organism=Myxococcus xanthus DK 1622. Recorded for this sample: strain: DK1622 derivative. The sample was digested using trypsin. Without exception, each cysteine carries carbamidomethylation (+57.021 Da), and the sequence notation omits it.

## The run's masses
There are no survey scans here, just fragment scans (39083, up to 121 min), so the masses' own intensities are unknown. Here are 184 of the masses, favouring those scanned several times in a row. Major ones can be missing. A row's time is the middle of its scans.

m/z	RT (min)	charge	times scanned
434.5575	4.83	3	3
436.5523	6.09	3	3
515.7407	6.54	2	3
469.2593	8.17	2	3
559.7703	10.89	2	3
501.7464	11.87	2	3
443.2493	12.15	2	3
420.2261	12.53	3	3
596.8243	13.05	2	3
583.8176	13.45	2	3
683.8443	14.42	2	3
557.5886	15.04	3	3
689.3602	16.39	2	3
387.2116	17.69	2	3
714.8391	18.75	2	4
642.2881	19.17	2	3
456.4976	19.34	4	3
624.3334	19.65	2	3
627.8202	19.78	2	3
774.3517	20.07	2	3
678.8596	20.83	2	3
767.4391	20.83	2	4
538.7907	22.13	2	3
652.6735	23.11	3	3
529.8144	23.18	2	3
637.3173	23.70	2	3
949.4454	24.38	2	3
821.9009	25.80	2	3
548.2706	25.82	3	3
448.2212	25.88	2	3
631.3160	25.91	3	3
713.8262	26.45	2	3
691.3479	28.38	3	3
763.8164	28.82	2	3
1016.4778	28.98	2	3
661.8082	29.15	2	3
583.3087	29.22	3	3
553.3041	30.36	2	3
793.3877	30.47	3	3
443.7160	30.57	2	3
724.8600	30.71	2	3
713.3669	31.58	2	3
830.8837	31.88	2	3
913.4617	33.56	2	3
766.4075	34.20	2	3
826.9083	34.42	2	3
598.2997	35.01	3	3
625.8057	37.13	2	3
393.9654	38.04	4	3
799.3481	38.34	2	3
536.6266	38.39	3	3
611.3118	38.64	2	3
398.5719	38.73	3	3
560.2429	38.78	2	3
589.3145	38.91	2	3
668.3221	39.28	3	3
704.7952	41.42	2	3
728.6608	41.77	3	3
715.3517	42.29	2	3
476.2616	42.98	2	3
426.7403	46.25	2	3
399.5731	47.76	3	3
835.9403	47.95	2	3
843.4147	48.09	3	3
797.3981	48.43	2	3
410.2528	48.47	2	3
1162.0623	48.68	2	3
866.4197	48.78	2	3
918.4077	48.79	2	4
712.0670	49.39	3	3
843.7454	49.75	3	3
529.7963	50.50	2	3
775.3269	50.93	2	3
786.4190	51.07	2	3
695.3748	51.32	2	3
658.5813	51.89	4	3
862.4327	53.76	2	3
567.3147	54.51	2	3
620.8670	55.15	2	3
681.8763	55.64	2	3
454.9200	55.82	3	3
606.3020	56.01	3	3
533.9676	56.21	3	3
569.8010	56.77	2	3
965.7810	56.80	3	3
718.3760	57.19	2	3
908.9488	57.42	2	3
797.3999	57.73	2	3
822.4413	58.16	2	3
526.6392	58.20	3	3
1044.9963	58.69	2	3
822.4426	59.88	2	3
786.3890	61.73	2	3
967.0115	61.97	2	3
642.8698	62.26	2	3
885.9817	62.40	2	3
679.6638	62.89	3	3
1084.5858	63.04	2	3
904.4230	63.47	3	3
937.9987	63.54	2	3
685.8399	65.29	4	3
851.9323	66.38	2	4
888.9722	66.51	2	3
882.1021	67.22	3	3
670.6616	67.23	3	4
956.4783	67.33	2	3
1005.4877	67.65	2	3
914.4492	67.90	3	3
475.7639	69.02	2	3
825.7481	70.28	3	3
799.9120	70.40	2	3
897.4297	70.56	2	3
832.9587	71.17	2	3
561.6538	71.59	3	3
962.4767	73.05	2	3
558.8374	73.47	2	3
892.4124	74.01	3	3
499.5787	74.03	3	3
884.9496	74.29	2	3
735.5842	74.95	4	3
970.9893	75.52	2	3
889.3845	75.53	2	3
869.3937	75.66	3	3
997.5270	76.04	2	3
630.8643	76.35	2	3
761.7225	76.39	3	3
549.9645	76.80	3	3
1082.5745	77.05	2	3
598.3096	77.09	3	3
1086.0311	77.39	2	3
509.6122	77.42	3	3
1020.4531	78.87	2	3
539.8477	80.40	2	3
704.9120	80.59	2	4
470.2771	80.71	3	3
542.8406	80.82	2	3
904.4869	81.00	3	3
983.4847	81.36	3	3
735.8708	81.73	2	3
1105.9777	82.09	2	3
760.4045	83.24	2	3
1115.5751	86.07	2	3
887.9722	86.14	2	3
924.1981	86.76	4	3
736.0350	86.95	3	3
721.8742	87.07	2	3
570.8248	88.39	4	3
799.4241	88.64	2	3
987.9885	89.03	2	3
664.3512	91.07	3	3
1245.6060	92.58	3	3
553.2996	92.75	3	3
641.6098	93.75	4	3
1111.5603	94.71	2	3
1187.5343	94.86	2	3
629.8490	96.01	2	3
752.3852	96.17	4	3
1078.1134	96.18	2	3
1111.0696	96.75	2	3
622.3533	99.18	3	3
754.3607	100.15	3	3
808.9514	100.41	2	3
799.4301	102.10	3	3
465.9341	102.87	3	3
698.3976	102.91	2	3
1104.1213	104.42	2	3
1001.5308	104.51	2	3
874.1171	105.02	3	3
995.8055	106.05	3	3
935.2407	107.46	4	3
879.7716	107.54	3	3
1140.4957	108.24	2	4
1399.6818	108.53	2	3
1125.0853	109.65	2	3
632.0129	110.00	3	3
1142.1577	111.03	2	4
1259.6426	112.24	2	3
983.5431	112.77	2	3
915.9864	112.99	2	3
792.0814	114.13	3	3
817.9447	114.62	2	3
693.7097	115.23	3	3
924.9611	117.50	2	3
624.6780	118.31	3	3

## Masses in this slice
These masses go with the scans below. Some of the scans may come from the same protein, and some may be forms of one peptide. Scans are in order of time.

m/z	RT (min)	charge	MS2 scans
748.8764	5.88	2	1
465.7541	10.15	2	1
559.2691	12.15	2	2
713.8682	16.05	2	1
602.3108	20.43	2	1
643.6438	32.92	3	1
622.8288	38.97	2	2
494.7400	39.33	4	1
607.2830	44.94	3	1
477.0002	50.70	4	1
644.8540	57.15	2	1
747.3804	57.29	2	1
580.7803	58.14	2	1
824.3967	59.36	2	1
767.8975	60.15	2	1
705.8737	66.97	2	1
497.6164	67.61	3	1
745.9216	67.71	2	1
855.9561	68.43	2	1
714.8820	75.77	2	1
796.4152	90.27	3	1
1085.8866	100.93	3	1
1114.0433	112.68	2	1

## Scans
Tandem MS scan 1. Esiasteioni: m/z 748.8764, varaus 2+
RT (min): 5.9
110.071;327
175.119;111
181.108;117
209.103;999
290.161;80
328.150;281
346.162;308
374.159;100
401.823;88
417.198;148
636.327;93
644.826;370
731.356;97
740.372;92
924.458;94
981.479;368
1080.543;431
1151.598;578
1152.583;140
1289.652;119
Explained peaks: 175.119 is y1; 924.458 is y8; 981.479 is y9; 1080.543 is y10; 1151.598 is y11; 644.826 is y12^2+; 209.103 is b2; 346.162 is b3; 417.198 is b4; 636.327 is y12-NH3^2+; 328.150 is b3-H2O; 181.108 is a2; 740.372 is p-NH3^2+; 110.071 is Imm-H
Potential peptides:
#1 AHHAVGNLHQAADR - 90%

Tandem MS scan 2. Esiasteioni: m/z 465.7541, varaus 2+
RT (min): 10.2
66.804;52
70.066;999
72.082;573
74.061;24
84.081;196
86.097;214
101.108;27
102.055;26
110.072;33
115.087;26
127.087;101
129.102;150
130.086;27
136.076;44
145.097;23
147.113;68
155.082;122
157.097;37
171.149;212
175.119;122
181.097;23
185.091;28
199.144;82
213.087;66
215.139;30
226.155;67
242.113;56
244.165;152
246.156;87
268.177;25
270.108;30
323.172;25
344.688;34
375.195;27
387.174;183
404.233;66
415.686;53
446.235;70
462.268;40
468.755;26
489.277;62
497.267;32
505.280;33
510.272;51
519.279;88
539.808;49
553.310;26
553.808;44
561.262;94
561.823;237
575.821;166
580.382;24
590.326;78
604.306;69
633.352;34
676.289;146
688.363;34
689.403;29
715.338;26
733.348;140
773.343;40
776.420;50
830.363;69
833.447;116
Explained peaks: 175.119 is y1; 462.268 is y4; 590.326 is y5; 776.420 is y7; 833.447 is y8; 155.082 is b2; 242.113 is b3; 323.172 is b4-H2O; 127.087 is a2; 70.066 is Imm-P; 72.082 is Imm-V; 74.061 is Imm-T
Potential peptides:
#1 PGSVQSTVR - 80%
#2 KPDATDRK - 15%

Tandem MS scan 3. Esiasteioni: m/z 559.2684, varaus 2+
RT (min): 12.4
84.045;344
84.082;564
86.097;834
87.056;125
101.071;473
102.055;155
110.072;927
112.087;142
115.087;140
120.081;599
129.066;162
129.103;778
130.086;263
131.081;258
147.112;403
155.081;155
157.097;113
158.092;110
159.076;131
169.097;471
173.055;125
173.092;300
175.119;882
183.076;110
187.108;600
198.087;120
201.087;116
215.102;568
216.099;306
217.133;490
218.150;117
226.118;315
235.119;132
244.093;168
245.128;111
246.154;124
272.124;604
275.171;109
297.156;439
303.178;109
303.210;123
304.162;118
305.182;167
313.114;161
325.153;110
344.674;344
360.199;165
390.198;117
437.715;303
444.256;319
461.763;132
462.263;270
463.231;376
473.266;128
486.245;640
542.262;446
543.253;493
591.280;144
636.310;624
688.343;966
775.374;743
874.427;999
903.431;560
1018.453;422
Explained peaks: 147.112 is y1; 463.231 is y4; 688.343 is y6; 344.674 is y6^2+; 775.374 is y7; 903.431 is y9; 1018.453 is y10; 215.102 is b2; 272.124 is b3; 129.103 is y1-H2O; 130.086 is y1-NH3; 325.153 is b4-H2O; 187.108 is a2; 198.087 is internal-GAS-H2O; 216.099 is internal-GAS; 244.093 is internal-DGA; 297.156 is internal-PQA; 84.045 is Imm-Q-NH3; 84.082 is Imm-K-NH3; 87.056 is Imm-N; 101.071 is Imm-Q
Potential peptides:
#1 VDGASPQANMK - 99%

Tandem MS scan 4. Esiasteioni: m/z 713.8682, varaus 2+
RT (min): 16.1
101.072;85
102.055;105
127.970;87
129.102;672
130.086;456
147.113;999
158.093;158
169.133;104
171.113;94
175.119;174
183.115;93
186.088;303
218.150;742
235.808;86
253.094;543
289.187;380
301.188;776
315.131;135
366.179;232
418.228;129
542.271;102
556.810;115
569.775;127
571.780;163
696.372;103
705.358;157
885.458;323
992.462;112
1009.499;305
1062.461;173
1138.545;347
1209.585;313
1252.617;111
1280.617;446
Explained peaks: 147.113 is y1; 218.150 is y2; 289.187 is y3; 418.228 is y4; 885.458 is y8; 556.810 is y10^2+; 186.088 is b2; 315.131 is b3; 542.271 is b5; 1009.499 is b9; 1138.545 is b10; 569.775 is b10^2+; 1209.585 is b11; 1280.617 is b12; 129.102 is y1-H2O; 130.086 is y1-NH3; 992.462 is b9-NH3; 158.093 is a2; 705.358 is p-NH3^2+; 101.072 is Imm-Q; 102.055 is Imm-E
Potential peptides:
#1 NAEARPQLEEAAK - 99%

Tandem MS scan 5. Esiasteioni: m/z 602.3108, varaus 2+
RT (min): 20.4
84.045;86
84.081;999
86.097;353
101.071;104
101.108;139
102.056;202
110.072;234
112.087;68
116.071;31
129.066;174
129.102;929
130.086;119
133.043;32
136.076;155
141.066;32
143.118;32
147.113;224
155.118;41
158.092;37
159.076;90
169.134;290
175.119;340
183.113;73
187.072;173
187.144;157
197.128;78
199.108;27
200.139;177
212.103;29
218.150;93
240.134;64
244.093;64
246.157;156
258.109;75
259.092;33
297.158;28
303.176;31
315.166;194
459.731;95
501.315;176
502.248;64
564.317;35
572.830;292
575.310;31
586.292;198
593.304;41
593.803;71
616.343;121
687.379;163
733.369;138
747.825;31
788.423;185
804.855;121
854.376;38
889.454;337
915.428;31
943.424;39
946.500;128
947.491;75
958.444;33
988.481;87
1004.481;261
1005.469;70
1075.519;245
Explained peaks: 175.119 is y1; 246.157 is y2; 586.292 is y5; 733.369 is y6; 889.454 is y8; 1004.481 is y9; 1075.519 is y10; 200.139 is b2; 315.166 is b3; 158.092 is y1-NH3; 183.113 is b2-NH3; 297.158 is b3-H2O; 101.108 is a1; 593.304 is p-H2O^2+; 593.803 is p-NH3^2+; 244.093 is internal-AN(+0.98)G; 84.045 is Imm-E-H2O; 84.081 is Imm-K-NH3; 102.056 is Imm-E; 112.087 is Imm-R-NH3
Potential peptides:
#1 KAN(+0.98)GVFPNEAR - 99%

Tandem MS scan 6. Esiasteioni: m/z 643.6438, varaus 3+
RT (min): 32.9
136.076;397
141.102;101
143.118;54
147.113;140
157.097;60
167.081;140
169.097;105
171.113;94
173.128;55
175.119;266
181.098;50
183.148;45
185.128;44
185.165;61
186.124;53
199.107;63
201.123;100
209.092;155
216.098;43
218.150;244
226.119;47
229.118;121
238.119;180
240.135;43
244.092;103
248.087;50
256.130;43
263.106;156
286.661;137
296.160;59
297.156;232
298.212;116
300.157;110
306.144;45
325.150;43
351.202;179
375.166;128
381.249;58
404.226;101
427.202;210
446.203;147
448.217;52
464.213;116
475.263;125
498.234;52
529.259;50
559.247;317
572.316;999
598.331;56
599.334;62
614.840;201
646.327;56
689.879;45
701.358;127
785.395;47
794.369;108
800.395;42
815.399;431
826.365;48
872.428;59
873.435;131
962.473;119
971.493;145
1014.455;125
Explained peaks: 175.119 is y1; 404.226 is y4; 475.263 is y5; 572.316 is y6; 286.661 is y6^2+; 701.358 is y7; 815.399 is y8; 971.493 is y10; 794.369 is b9; 1014.455 is b11; 209.092 is b2-H2O; 306.144 is b3-H2O; 464.213 is b5-H2O; 199.107 is a2; 296.160 is a3; 141.102 is internal-AP-CO; 157.097 is internal-GV; 169.097 is internal-AP; 216.098 is internal-ASG; 226.119 is internal-PAG; 238.119 is internal-PSA-H2O; 240.135 is internal-APA; 244.092 is internal-NE; 256.130 is internal-PSA; 136.076 is Imm-Y
Potential peptides:
#1 EPPSAPASGYGVNEPAGTAR picked at isotope +1 - 90%

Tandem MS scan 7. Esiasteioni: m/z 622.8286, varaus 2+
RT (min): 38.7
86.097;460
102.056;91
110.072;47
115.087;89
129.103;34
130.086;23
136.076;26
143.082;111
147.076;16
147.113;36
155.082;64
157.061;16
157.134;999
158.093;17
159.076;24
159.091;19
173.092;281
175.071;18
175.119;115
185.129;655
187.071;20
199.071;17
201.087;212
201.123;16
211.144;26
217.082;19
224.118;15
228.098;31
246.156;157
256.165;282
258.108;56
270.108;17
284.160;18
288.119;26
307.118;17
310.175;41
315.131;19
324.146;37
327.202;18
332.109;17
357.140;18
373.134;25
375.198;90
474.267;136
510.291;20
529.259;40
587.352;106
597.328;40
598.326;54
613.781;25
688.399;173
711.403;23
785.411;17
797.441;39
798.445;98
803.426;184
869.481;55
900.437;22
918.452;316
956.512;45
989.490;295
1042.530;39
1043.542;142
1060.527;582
Explained peaks: 175.119 is y1; 246.156 is y2; 375.198 is y3; 474.267 is y4; 587.352 is y5; 688.399 is y6; 803.426 is y7; 918.452 is y8; 989.490 is y9; 1060.527 is y10; 185.129 is b2; 256.165 is b3; 327.202 is b4; 158.093 is y1-NH3; 785.411 is y7-H2O; 900.437 is y8-H2O; 157.134 is a2; 115.087 is internal-AA-CO; 143.082 is internal-AA; 159.076 is internal-AD-CO; 187.071 is internal-AD; 199.071 is internal-DT-H2O; 217.082 is internal-DT; 258.108 is internal-AAD; 332.109 is internal-DDT; 373.134 is internal-AADD; 86.097 is Imm-L/I; 102.056 is Imm-E
Potential peptides:
#1 AIAADDTLVEAR - 99%
Another precursor seems to contribute: AESSASISSLYK, charge 2, m/z 621.81; its peaks: 147.113 is y1; 201.087 is b2; 288.119 is b3; 310.175 is y2; 510.291 is y4; 597.328 is y5; 797.441 is y7

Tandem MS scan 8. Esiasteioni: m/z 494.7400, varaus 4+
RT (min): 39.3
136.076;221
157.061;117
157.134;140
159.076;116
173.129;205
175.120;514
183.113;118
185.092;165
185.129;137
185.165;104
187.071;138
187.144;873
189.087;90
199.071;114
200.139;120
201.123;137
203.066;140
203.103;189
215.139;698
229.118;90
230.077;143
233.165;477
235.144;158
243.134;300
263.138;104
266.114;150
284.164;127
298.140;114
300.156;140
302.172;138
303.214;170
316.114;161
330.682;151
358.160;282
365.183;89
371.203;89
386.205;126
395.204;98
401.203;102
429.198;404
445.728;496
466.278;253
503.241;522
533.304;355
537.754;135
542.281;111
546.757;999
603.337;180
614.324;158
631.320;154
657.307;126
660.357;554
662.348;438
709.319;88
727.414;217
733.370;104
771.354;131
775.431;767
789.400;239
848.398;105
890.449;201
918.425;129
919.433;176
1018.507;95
Explained peaks: 175.120 is y1; 303.214 is y2; 466.278 is y3; 603.337 is y4; 302.172 is y4^2+; 660.357 is y5; 330.682 is y5^2+; 789.400 is y6; 395.204 is y6^2+; 890.449 is y7; 445.728 is y7^2+; 503.241 is y8^2+; 546.757 is y9^2+; 243.134 is b2; 358.160 is b3; 429.198 is b4; 542.281 is b5; 657.307 is b6; 771.354 is b7; 537.754 is y9-H2O^2+; 709.319 is y12-NH3^2+; 215.139 is a2; 401.203 is a4; 157.134 is internal-AL-CO; 159.076 is internal-DA-CO; 173.129 is internal-LS-CO; 183.113 is internal-LS-H2O; 185.129 is internal-AL; 187.071 is internal-DA; 201.123 is internal-LS; 203.066 is internal-SD; 229.118 is internal-LD; 230.077 is internal-DN; 300.156 is internal-DAL; 316.114 is internal-EDA; 136.076 is Imm-Y
Potential peptides:
#1 IEDALDNLSDTEGHYKR - 99%

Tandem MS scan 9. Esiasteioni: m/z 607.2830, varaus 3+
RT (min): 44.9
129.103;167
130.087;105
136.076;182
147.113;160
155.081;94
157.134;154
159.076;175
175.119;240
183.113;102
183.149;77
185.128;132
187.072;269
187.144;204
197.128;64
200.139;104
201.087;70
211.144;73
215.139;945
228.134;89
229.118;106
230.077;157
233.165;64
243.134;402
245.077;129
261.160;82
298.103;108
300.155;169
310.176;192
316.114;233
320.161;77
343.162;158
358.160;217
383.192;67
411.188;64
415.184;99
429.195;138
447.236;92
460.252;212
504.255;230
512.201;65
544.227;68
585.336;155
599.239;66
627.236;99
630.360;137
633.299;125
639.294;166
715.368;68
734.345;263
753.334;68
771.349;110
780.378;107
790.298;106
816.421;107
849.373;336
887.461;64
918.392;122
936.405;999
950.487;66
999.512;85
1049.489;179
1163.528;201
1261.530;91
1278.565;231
Compared with scan 8, this peptide measures about 156.10 Da lighter. The peaks in common include scan 8's b2, b3, b4 and b7. Moved by the same mass: scan 8's y2 to 147.113 (y1 here), y3 to 310.176 (y2 here), y4 to 447.236 (y3 here), y5 to 504.255 (y4 here), y6 to 633.299 (y5 here).
Explained peaks: 147.113 is y1; 310.176 is y2; 447.236 is y3; 504.255 is y4; 633.299 is y5; 734.345 is y6; 849.373 is y7; 936.405 is y8; 1049.489 is y9; 1163.528 is y10; 1278.565 is y11; 243.134 is b2; 358.160 is b3; 429.195 is b4; 771.349 is b7; 129.103 is y1-H2O; 130.087 is y1-NH3; 918.392 is y8-H2O; 1261.530 is y11-NH3; 411.188 is b4-H2O; 639.294 is b6-H2O; 753.334 is b7-H2O; 215.139 is a2; 157.134 is internal-AL-CO; 159.076 is internal-DA-CO; 185.128 is internal-AL; 187.072 is internal-DA; 200.139 is internal-NL-CO; 228.134 is internal-NL; 229.118 is internal-LD; 230.077 is internal-DN; 245.077 is internal-ED; 298.103 is internal-EDA-H2O; 300.155 is internal-DAL; 316.114 is internal-EDA; 343.162 is internal-LDN; 415.184 is internal-DALD; 136.076 is Imm-Y
Potential peptides:
#1 IEDALDNLSDTEGHYK - 99%

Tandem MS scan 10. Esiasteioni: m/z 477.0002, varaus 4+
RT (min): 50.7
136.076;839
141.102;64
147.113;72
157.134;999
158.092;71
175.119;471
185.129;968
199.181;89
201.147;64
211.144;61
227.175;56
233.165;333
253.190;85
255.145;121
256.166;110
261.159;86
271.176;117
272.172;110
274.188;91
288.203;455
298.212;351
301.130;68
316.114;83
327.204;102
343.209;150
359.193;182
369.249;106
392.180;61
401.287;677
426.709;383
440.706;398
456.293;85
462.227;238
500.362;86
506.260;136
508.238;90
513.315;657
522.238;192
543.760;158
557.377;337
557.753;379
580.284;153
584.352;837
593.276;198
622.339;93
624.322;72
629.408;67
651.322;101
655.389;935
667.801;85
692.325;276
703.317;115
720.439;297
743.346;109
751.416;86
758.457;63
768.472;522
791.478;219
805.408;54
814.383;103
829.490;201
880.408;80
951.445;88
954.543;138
Explained peaks: 175.119 is y1; 288.203 is y2; 401.287 is y3; 201.147 is y3^2+; 557.377 is y5; 720.439 is y6; 791.478 is y7; 954.543 is y8; 651.322 is b6; 814.383 is b7; 951.445 is b8; 557.753 is b9^2+; 593.276 is b10^2+; 703.317 is b12^2+; 158.092 is y1-NH3; 271.176 is y2-NH3; 141.102 is a2; 255.145 is a3; 580.284 is internal-PNRPD; 743.346 is internal-PNRPDY; 136.076 is Imm-Y
Potential peptides:
#1 APNRPDYHYAYGVILR - 99%
Another precursor seems to contribute: FLADFPDK, charge 2, m/z 476.74; its peaks: 147.113 is y1; 261.159 is b2; 359.193 is y3; 506.260 is y4; 692.325 is y6; 805.408 is y7

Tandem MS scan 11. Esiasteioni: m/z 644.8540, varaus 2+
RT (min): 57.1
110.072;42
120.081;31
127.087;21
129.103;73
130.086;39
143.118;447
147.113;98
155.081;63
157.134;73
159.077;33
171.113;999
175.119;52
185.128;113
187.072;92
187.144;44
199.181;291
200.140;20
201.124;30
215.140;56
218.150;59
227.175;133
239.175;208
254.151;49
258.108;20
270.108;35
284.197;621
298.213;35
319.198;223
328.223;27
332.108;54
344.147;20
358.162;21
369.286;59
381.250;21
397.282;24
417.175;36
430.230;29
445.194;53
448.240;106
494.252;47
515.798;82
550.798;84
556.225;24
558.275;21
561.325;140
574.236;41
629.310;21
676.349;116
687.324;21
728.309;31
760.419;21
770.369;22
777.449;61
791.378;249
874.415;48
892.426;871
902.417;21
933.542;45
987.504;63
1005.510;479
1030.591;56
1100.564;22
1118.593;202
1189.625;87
Explained peaks: 147.113 is y1; 218.150 is y2; 319.198 is y3; 448.240 is y4; 561.325 is y5; 676.349 is y6; 791.378 is y7; 892.426 is y8; 1005.510 is y9; 1118.593 is y10; 1189.625 is y11; 171.113 is b2; 284.197 is b3; 397.282 is b4; 129.103 is y1-H2O; 130.086 is y1-NH3; 200.140 is y2-H2O; 201.124 is y2-NH3; 430.230 is y4-H2O; 874.415 is y8-H2O; 987.504 is y9-H2O; 494.252 is y9-H2O^2+; 550.798 is y10-H2O^2+; 143.118 is a2; 369.286 is a4; 157.134 is internal-AL-CO; 185.128 is internal-AL; 187.144 is internal-LT-CO; 199.181 is internal-LL-CO; 215.140 is internal-LT; 227.175 is internal-LL; 298.213 is internal-ALL; 328.223 is internal-LLT; 332.108 is internal-TDD; 344.147 is internal-DDL; 358.162 is internal-DLE; 445.194 is internal-LTDD
Potential peptides:
#1 VALLTDDLETAK - 99%

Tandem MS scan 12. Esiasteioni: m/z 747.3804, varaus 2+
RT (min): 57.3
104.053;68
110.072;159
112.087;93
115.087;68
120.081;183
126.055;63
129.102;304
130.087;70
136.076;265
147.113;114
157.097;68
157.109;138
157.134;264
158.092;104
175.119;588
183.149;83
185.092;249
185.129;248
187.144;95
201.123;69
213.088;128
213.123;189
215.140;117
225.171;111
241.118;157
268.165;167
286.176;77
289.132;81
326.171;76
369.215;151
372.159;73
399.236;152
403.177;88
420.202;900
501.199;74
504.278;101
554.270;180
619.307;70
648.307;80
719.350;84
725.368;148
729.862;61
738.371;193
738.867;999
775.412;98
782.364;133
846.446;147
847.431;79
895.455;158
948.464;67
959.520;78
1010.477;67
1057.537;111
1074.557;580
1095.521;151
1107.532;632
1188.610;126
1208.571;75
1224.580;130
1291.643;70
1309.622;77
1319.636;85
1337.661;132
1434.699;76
Explained peaks: 175.119 is y1; 420.202 is y3; 648.307 is y5; 719.350 is y6; 948.464 is y8; 1095.521 is y9; 1224.580 is y10; 1337.661 is y11; 399.236 is b3; 775.412 is b6; 846.446 is b7; 959.520 is b8; 1074.557 is b9; 1188.610 is b10; 1319.636 is b11; 157.109 is y1-H2O; 158.092 is y1-NH3; 289.132 is y2-NH3; 403.177 is y3-NH3; 1057.537 is b9-NH3; 1291.643 is a11; 738.371 is p-H2O^2+; 738.867 is p-NH3^2+; 157.134 is internal-AL-CO; 185.129 is internal-AL; 104.053 is Imm-M; 112.087 is Imm-R-NH3; 120.081 is Imm-F
Potential peptides:
#1 RLEFTQALDNMR - 99%

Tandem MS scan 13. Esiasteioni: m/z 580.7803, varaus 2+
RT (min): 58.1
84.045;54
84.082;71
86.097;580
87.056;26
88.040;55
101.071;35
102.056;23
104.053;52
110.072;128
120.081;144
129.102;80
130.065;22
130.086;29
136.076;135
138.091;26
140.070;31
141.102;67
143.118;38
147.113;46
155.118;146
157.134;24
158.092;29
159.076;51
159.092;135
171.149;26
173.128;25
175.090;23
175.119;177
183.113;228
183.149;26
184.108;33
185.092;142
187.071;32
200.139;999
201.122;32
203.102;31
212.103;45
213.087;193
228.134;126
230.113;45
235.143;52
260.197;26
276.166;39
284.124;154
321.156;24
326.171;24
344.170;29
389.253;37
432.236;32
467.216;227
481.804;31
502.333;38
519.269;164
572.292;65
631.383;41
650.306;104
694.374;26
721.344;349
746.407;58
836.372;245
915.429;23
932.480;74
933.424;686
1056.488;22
Explained peaks: 175.119 is y1; 432.236 is y3; 519.269 is y4; 650.306 is y5; 721.344 is y6; 836.372 is y7; 933.424 is y8; 467.216 is y8^2+; 228.134 is b2; 158.092 is y1-NH3; 344.170 is y2-NH3; 87.056 is a1; 200.139 is a2; 159.076 is internal-SA; 185.092 is internal-PD-CO; 187.071 is internal-DA; 213.087 is internal-PD; 284.124 is internal-PDA; 326.171 is internal-LPD; 86.097 is Imm-L/I; 88.040 is Imm-D; 104.053 is Imm-M; 159.092 is Imm-W
Potential peptides:
#1 NLPDAMSAWR - 99%

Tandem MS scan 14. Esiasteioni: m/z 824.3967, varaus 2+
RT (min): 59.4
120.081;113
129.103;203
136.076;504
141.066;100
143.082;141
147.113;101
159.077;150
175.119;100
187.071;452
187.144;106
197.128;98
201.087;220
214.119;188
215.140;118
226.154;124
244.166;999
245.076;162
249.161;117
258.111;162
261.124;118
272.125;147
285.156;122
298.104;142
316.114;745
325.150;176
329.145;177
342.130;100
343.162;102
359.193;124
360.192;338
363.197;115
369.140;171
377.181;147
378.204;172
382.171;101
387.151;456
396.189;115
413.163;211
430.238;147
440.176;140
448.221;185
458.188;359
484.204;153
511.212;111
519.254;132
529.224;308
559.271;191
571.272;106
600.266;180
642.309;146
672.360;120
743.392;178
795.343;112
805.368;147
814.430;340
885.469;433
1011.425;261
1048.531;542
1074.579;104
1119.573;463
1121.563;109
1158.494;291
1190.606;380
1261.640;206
Explained peaks: 147.113 is y1; 244.166 is y2; 359.193 is y3; 559.271 is y5; 672.360 is y6; 743.392 is y7; 814.430 is y8; 885.469 is y9; 1048.531 is y10; 1119.573 is y11; 1190.606 is y12; 1261.640 is y13; 187.071 is b2; 316.114 is b3; 387.151 is b4; 458.188 is b5; 529.224 is b6; 600.266 is b7; 129.103 is y1-H2O; 226.154 is y2-H2O; 298.104 is b3-H2O; 369.140 is b4-H2O; 440.176 is b5-H2O; 511.212 is b6-H2O; 159.077 is a2; 143.082 is internal-AA; 201.087 is internal-EA; 214.119 is internal-AAA; 245.076 is internal-DE; 272.125 is internal-EAA; 285.156 is internal-AAAA; 343.162 is internal-EAAA; 377.181 is internal-AAAY; 136.076 is Imm-Y
Potential peptides:
#1 ADEAAAAYAAALEADPK - 99%

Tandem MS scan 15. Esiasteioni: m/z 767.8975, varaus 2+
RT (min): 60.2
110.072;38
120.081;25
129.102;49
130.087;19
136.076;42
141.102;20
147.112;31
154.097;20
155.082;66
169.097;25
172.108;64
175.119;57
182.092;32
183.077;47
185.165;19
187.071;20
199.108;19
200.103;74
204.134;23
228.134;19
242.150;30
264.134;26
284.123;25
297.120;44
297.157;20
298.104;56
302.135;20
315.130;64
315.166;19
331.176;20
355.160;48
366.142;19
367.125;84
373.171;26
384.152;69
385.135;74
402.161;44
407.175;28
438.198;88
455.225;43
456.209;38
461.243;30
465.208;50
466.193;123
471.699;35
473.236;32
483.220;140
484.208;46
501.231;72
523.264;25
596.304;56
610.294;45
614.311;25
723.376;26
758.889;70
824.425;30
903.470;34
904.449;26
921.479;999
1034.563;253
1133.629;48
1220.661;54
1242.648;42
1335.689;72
Explained peaks: 175.119 is y1; 523.264 is y5; 610.294 is y6; 723.376 is y7; 824.425 is y8; 921.479 is y9; 461.243 is y9^2+; 1034.563 is y10; 1133.629 is y11; 1220.661 is y12; 1335.689 is y13; 200.103 is b2; 315.130 is b3; 402.161 is b4; 501.231 is b5; 614.311 is b6; 903.470 is y9-H2O; 904.449 is y9-NH3; 182.092 is b2-H2O; 183.077 is b2-NH3; 297.120 is b3-H2O; 298.104 is b3-NH3; 384.152 is b4-H2O; 385.135 is b4-NH3; 483.220 is b5-H2O; 484.208 is b5-NH3; 596.304 is b6-H2O; 172.108 is a2; 473.236 is a5; 758.889 is p-H2O^2+; 187.071 is internal-AD; 199.108 is internal-PT; 284.123 is internal-DSV-H2O; 302.135 is internal-DSV; 373.171 is internal-ADSV; 136.076 is Imm-Y
Potential peptides:
#1 QADSVIPTLSGAYGR - 99%

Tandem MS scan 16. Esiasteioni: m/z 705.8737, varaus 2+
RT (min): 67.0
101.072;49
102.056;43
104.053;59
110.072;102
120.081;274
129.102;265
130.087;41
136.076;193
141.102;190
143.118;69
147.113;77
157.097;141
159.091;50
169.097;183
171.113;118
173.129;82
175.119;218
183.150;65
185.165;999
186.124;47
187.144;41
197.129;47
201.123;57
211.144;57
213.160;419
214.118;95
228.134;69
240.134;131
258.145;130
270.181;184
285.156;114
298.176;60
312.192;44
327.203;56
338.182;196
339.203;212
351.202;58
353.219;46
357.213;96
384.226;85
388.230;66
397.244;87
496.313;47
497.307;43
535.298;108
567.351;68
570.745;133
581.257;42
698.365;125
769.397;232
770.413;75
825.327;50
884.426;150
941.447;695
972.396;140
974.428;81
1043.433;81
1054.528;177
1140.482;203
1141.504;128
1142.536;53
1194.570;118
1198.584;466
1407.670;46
Explained peaks: 175.119 is y1; 388.230 is y4; 535.298 is y5; 698.365 is y6; 769.397 is y7; 884.426 is y8; 941.447 is y9; 1054.528 is y10; 1198.584 is y12; 213.160 is b2; 270.181 is b3; 357.213 is b4; 339.203 is b4-H2O; 185.165 is a2; 143.118 is internal-LG-CO; 171.113 is internal-LG; 173.129 is internal-SI-CO; 201.123 is internal-SI; 214.118 is internal-AAA; 240.134 is internal-LGS-H2O; 258.145 is internal-LGS; 120.081 is Imm-F; 136.076 is Imm-Y
Potential peptides:
#1 VLGSIGDAYFAAAR - 99%

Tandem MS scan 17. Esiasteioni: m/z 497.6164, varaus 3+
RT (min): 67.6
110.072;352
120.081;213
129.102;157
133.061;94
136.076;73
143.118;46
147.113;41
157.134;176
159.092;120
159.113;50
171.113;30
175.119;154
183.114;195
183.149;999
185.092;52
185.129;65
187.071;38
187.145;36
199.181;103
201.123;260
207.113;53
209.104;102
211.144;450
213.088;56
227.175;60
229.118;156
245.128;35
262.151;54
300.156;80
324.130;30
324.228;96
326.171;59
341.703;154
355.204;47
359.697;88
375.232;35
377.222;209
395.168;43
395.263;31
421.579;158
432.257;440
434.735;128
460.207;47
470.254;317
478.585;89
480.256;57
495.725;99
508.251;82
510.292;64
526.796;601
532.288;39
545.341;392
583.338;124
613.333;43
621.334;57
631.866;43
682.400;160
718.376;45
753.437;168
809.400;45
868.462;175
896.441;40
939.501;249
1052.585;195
Explained peaks: 175.119 is y1; 262.151 is y2; 375.232 is y3; 432.257 is y4; 545.341 is y5; 682.400 is y6; 341.703 is y6^2+; 753.437 is y7; 377.222 is y7^2+; 868.462 is y8; 434.735 is y8^2+; 939.501 is y9; 470.254 is y9^2+; 1052.585 is y10; 526.796 is y10^2+; 583.338 is y11^2+; 631.866 is y12^2+; 421.579 is y12^3+; 229.118 is b2; 326.171 is b3; 245.128 is y2-NH3; 201.123 is a2; 143.118 is internal-LG-CO; 157.134 is internal-LA-CO; 171.113 is internal-LG; 183.149 is internal-PI-CO; 185.092 is internal-DP-CO; 185.129 is internal-LA; 187.071 is internal-AD; 199.181 is internal-IL-CO; 209.104 is internal-AH; 211.144 is internal-PI; 213.088 is internal-DP; 227.175 is internal-IL; 300.156 is internal-LAD; 324.130 is internal-DAH; 324.228 is internal-PIL; 395.168 is internal-ADAH; 395.263 is internal-PILA; 510.292 is internal-PILAD; 110.072 is Imm-H
Potential peptides:
#1 LDPILADAHLGLSR - 99%

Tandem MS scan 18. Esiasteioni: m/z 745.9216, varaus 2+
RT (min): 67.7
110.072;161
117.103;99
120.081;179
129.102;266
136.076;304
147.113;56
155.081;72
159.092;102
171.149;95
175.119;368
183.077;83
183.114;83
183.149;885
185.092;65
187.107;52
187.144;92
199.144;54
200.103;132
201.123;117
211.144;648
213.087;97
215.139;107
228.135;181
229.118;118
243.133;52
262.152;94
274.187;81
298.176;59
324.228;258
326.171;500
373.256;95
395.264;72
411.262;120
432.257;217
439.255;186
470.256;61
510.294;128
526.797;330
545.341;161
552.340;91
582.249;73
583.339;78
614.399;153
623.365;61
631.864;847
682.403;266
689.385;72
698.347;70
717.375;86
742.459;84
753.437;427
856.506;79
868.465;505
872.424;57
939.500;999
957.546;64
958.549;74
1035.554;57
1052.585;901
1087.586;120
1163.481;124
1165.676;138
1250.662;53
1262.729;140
Same neutral mass as scan 17, in a different charge state and at about the same time. The peaks in common include scan 17's y7, y8, y9, y9^2+, y10, y10^2+, y11^2+ and y12^2+.
Explained peaks: 175.119 is y1; 262.152 is y2; 432.257 is y4; 545.341 is y5; 682.403 is y6; 753.437 is y7; 868.465 is y8; 939.500 is y9; 470.256 is y9^2+; 1052.585 is y10; 526.797 is y10^2+; 1165.676 is y11; 583.339 is y11^2+; 1262.729 is y12; 631.864 is y12^2+; 689.385 is y13^2+; 229.118 is b2; 326.171 is b3; 439.255 is b4; 552.340 is b5; 1035.554 is y10-NH3; 201.123 is a2; 298.176 is a3; 411.262 is a4; 183.149 is internal-PI-CO; 185.092 is internal-DP-CO; 211.144 is internal-PI; 213.087 is internal-DP; 324.228 is internal-PIL; 395.264 is internal-PILA; 510.294 is internal-PILAD; 110.072 is Imm-H
Potential peptides:
#1 LDPILADAHLGLSR - 99%

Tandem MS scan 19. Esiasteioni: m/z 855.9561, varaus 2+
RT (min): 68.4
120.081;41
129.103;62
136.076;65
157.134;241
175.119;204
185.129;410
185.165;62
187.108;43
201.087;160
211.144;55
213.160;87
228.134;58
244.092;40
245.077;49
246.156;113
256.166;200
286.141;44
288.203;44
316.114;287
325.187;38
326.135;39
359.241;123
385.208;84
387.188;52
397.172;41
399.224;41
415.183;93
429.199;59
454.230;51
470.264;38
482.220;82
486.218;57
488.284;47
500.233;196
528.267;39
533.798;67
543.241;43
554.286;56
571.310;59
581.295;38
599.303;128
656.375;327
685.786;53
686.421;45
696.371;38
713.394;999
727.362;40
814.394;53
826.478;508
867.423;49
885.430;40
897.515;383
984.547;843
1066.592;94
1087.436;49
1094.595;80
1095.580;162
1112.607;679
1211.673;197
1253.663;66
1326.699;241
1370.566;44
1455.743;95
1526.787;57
Explained peaks: 175.119 is y1; 246.156 is y2; 359.241 is y3; 488.284 is y4; 656.375 is y6; 713.394 is y7; 826.478 is y8; 897.515 is y9; 984.547 is y10; 1112.607 is y11; 1211.673 is y12; 1326.699 is y13; 1455.743 is y14; 1526.787 is y15; 185.129 is b2; 256.166 is b3; 385.208 is b4; 500.233 is b5; 599.303 is b6; 727.362 is b7; 814.394 is b8; 885.430 is b9; 696.371 is y7-NH3; 1094.595 is y11-H2O; 1095.580 is y11-NH3; 482.220 is b5-H2O; 581.295 is b6-H2O; 867.423 is b9-H2O; 157.134 is a2; 571.310 is a6; 201.087 is internal-AE; 228.134 is internal-VQ; 245.077 is internal-ED; 316.114 is internal-AED; 415.183 is internal-AEDV; 429.199 is internal-LAED
Potential peptides:
#1 ALAEDVQSALGPAELAR - 99%

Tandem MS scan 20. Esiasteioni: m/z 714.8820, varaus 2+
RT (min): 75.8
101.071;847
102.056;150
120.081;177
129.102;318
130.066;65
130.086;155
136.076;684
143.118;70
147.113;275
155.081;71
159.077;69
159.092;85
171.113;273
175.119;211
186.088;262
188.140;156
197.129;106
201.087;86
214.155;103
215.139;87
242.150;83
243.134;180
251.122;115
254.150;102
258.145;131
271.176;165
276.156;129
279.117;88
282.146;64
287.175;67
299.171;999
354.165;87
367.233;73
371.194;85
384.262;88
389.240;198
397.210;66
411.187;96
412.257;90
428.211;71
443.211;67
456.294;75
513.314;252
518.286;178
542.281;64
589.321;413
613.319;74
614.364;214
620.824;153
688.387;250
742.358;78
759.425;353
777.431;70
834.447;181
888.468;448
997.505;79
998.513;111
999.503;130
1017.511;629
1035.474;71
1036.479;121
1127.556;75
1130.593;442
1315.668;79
Explained peaks: 147.113 is y1; 276.156 is y2; 389.240 is y3; 518.286 is y4; 589.321 is y5; 688.387 is y6; 759.425 is y7; 888.468 is y8; 1017.511 is y9; 1130.593 is y10; 1315.668 is y12; 171.113 is b2; 299.171 is b3; 412.257 is b4; 129.102 is y1-H2O; 130.086 is y1-NH3; 258.145 is y2-H2O; 999.503 is y9-H2O; 620.824 is y11-H2O^2+; 282.146 is b3-NH3; 143.118 is a2; 271.176 is a3; 384.262 is a4; 186.088 is internal-GQ; 201.087 is internal-EA; 214.155 is internal-QL-CO; 215.139 is internal-LE-CO; 242.150 is internal-QL; 243.134 is internal-LE; 371.194 is internal-QLE; 428.211 is internal-GQLE; 443.211 is internal-LEEA; 101.071 is Imm-Q; 102.056 is Imm-E
Potential peptides:
#1 LGQLEEAVAELEK - 99%

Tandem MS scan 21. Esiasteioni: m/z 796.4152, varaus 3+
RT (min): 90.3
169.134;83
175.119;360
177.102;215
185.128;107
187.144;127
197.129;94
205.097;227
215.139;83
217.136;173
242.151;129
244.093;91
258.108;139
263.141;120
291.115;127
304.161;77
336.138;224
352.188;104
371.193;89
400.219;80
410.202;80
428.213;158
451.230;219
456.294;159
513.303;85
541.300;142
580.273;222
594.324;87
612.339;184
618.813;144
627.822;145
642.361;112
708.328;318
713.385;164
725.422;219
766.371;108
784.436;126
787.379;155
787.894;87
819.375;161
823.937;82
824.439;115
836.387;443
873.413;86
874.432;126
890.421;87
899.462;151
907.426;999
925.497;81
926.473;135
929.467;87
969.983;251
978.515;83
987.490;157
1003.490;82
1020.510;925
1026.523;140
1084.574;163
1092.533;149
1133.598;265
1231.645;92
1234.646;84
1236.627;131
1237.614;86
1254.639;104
Explained peaks: 175.119 is y1; 304.161 is y2; 451.230 is y3; 580.273 is y4; 708.328 is y5; 836.387 is y6; 907.426 is y7; 1020.510 is y8; 1133.598 is y9; 1234.646 is y10; 242.151 is b3; 428.213 is b5; 541.300 is b6; 612.339 is b7; 725.422 is b8; 925.497 is b10; 1254.639 is b13; 819.375 is y6-NH3; 1003.490 is y8-NH3; 787.379 is y13-H2O^2+; 410.202 is b5-H2O; 594.324 is b7-H2O; 1236.627 is b13-H2O; 1237.614 is b13-NH3; 400.219 is a5; 513.303 is a6; 185.128 is internal-LA; 187.144 is internal-TL-CO; 197.129 is internal-TL-H2O; 215.139 is internal-TL; 244.093 is internal-EN; 258.108 is internal-QE; 371.193 is internal-GELA
Potential peptides:
#1 AGLGELALAENNTLLAQQEFER - 99%

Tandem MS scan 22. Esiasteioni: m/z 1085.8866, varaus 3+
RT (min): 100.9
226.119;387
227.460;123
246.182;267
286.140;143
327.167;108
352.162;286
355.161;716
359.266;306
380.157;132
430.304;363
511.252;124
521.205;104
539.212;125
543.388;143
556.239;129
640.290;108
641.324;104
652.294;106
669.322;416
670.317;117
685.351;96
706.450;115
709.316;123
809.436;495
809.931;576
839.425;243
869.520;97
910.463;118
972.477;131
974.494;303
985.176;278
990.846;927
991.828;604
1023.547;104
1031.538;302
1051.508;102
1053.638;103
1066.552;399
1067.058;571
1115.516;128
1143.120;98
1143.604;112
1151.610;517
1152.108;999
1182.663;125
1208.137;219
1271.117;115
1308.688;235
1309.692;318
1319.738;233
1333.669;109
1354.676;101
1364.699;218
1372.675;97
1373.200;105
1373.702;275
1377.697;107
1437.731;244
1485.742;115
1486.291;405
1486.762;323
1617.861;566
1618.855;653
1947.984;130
Explained peaks: 246.182 is y2; 359.266 is y3; 430.304 is y4; 543.388 is y5; 706.450 is y6; 869.520 is y7; 1053.638 is y9; 1182.663 is y10; 1319.738 is y11; 1617.861 is y14; 809.436 is y14^2+; 1947.984 is y17; 974.494 is y17^2+; 1066.552 is y19^2+; 1151.610 is y21^2+; 1208.137 is y22^2+; 1373.200 is y25^2+; 990.846 is y28^3+; 286.140 is b3; 511.252 is b6; 640.290 is b7; 1308.688 is b14; 1364.699 is y25-NH3^2+; 709.316 is b8-H2O; 1377.697 is b15-H2O; 226.119 is internal-PGA; 355.161 is internal-PGAE; 556.239 is internal-PGAESN; 809.931 is y14^2+ 13C; 1067.058 is y19^2+ 13C; 1152.108 is y21^2+ 13C; 1309.692 is b14 13C; 1373.702 is y25^2+ 13C; 1618.855 is y14 13C
Potential peptides:
#1 GDLPGAESNLGLALSNEPSNHEALYYLALVK - 99%

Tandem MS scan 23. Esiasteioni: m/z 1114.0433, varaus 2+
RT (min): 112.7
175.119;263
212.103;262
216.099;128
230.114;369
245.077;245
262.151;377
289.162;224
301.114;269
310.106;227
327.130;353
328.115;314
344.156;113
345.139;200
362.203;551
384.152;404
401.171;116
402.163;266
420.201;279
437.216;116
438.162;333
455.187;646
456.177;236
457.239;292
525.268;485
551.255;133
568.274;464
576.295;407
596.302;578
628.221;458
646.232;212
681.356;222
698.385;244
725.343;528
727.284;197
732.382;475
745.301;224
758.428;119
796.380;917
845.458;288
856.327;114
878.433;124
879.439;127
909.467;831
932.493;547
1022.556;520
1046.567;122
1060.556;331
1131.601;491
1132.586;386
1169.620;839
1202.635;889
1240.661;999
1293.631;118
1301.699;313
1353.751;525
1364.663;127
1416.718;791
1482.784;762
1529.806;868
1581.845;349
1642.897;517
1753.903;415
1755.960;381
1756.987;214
Explained peaks: 362.203 is y3; 525.268 is y4; 596.302 is y5; 725.343 is y6; 796.380 is y7; 909.467 is y8; 1022.556 is y9; 1169.620 is y10; 1240.661 is y11; 1353.751 is y12; 1482.784 is y13; 1581.845 is y14; 1753.903 is y16; 245.077 is b2; 646.232 is b6; 745.301 is b7; 328.115 is b3-H2O; 456.177 is b4-H2O; 628.221 is b6-H2O; 727.284 is b7-H2O; 856.327 is b8-H2O; 212.103 is internal-TQ-H2O; 230.114 is internal-TQ; 301.114 is internal-QGD; 327.130 is internal-DTQ-H2O; 345.139 is internal-DTQ; 402.163 is internal-DTQG
Potential peptides:
#1 EDTQGDVELAFLLAEAYSQK - 99%
Another precursor seems to contribute: QSGQALLLDVAAQSLGVGVMGGR, charge 2, m/z 1114.10; its peaks: 175.119 is y1; 216.099 is b2; 289.162 is y3; 420.201 is y4; 576.295 is y6; 698.385 is b7; 732.382 is y8; 932.493 is y10; 1060.556 is y11; 1131.601 is y12; 1202.635 is y13; 1301.699 is y14; 1416.718 is y15; 1529.806 is y16; 1642.897 is y17

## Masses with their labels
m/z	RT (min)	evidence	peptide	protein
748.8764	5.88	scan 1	AHHAVGNLHQAADR	MJ0042 family finger-like domain/tetratricopeptide repeat protein (Q1DAZ3)
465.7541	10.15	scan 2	PGSVQSTVR (uncertain)	-
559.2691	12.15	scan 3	VDGASPQANMK	MJ0042 family finger-like domain/tetratricopeptide repeat protein (Q1DAZ3)
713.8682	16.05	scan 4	NAEARPQLEEAAK	MJ0042 family finger-like domain/tetratricopeptide repeat protein (Q1DAZ3)
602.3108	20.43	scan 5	KAN(+0.98)GVFPNEAR	MJ0042 family finger-like domain/tetratricopeptide repeat protein (Q1DAZ3)
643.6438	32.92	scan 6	EPPSAPASGYGVNEPAGTAR picked at isotope +1	MJ0042 family finger-like domain/tetratricopeptide repeat protein (Q1DAZ3)
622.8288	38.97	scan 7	AIAADDTLVEAR	MJ0042 family finger-like domain/tetratricopeptide repeat protein (Q1DAZ3)
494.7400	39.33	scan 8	IEDALDNLSDTEGHYKR	MJ0042 family finger-like domain/tetratricopeptide repeat protein (Q1DAZ3)
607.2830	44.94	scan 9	IEDALDNLSDTEGHYK	MJ0042 family finger-like domain/tetratricopeptide repeat protein (Q1DAZ3)
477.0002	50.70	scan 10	APNRPDYHYAYGVILR	MJ0042 family finger-like domain/tetratricopeptide repeat protein (Q1DAZ3)
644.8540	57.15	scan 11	VALLTDDLETAK	MJ0042 family finger-like domain/tetratricopeptide repeat protein (Q1DAZ3)
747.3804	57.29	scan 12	RLEFTQALDNMR	MJ0042 family finger-like domain/tetratricopeptide repeat protein (Q1DAZ3)
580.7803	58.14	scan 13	NLPDAMSAWR	MJ0042 family finger-like domain/tetratricopeptide repeat protein (Q1DAZ3)
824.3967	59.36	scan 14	ADEAAAAYAAALEADPK	MJ0042 family finger-like domain/tetratricopeptide repeat protein (Q1DAZ3)
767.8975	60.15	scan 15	QADSVIPTLSGAYGR	MJ0042 family finger-like domain/tetratricopeptide repeat protein (Q1DAZ3)
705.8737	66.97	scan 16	VLGSIGDAYFAAAR	MJ0042 family finger-like domain/tetratricopeptide repeat protein (Q1DAZ3)
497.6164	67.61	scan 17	LDPILADAHLGLSR	MJ0042 family finger-like domain/tetratricopeptide repeat protein (Q1DAZ3)
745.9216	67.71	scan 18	LDPILADAHLGLSR	MJ0042 family finger-like domain/tetratricopeptide repeat protein (Q1DAZ3)
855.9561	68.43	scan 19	ALAEDVQSALGPAELAR	MJ0042 family finger-like domain/tetratricopeptide repeat protein (Q1DAZ3)
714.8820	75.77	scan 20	LGQLEEAVAELEK	MJ0042 family finger-like domain/tetratricopeptide repeat protein (Q1DAZ3)
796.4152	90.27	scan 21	AGLGELALAENNTLLAQQEFER	MJ0042 family finger-like domain/tetratricopeptide repeat protein (Q1DAZ3)
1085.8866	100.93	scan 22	GDLPGAESNLGLALSNEPSNHEALYYLALVK	MJ0042 family finger-like domain/tetratricopeptide repeat protein (Q1DAZ3)
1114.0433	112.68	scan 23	EDTQGDVELAFLLAEAYSQK	MJ0042 family finger-like domain/tetratricopeptide repeat protein (Q1DAZ3)

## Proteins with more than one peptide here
- Scans 1, 3, 4, 5, 6, 7, 8, 9, 10, 11, 12, 13, 14, 15, 16, 17, 18, 19, 20, 21, 22 and 23: 21 peptides of MJ0042 family finger-like domain/tetratricopeptide repeat protein (MXAN_1942, Q1DAZ3). These scans cover residues 373-392, 795-805, 972-1006, 1029-1059, 1088-1104, 1196-1206, 1214-1242, 1255-1267, 1277-1298, 1302-1327, 1355-1367, 1390-1420, 1423-1434, 1440-1455, 1459-1468 and 1514-1527 of its 1628 residues.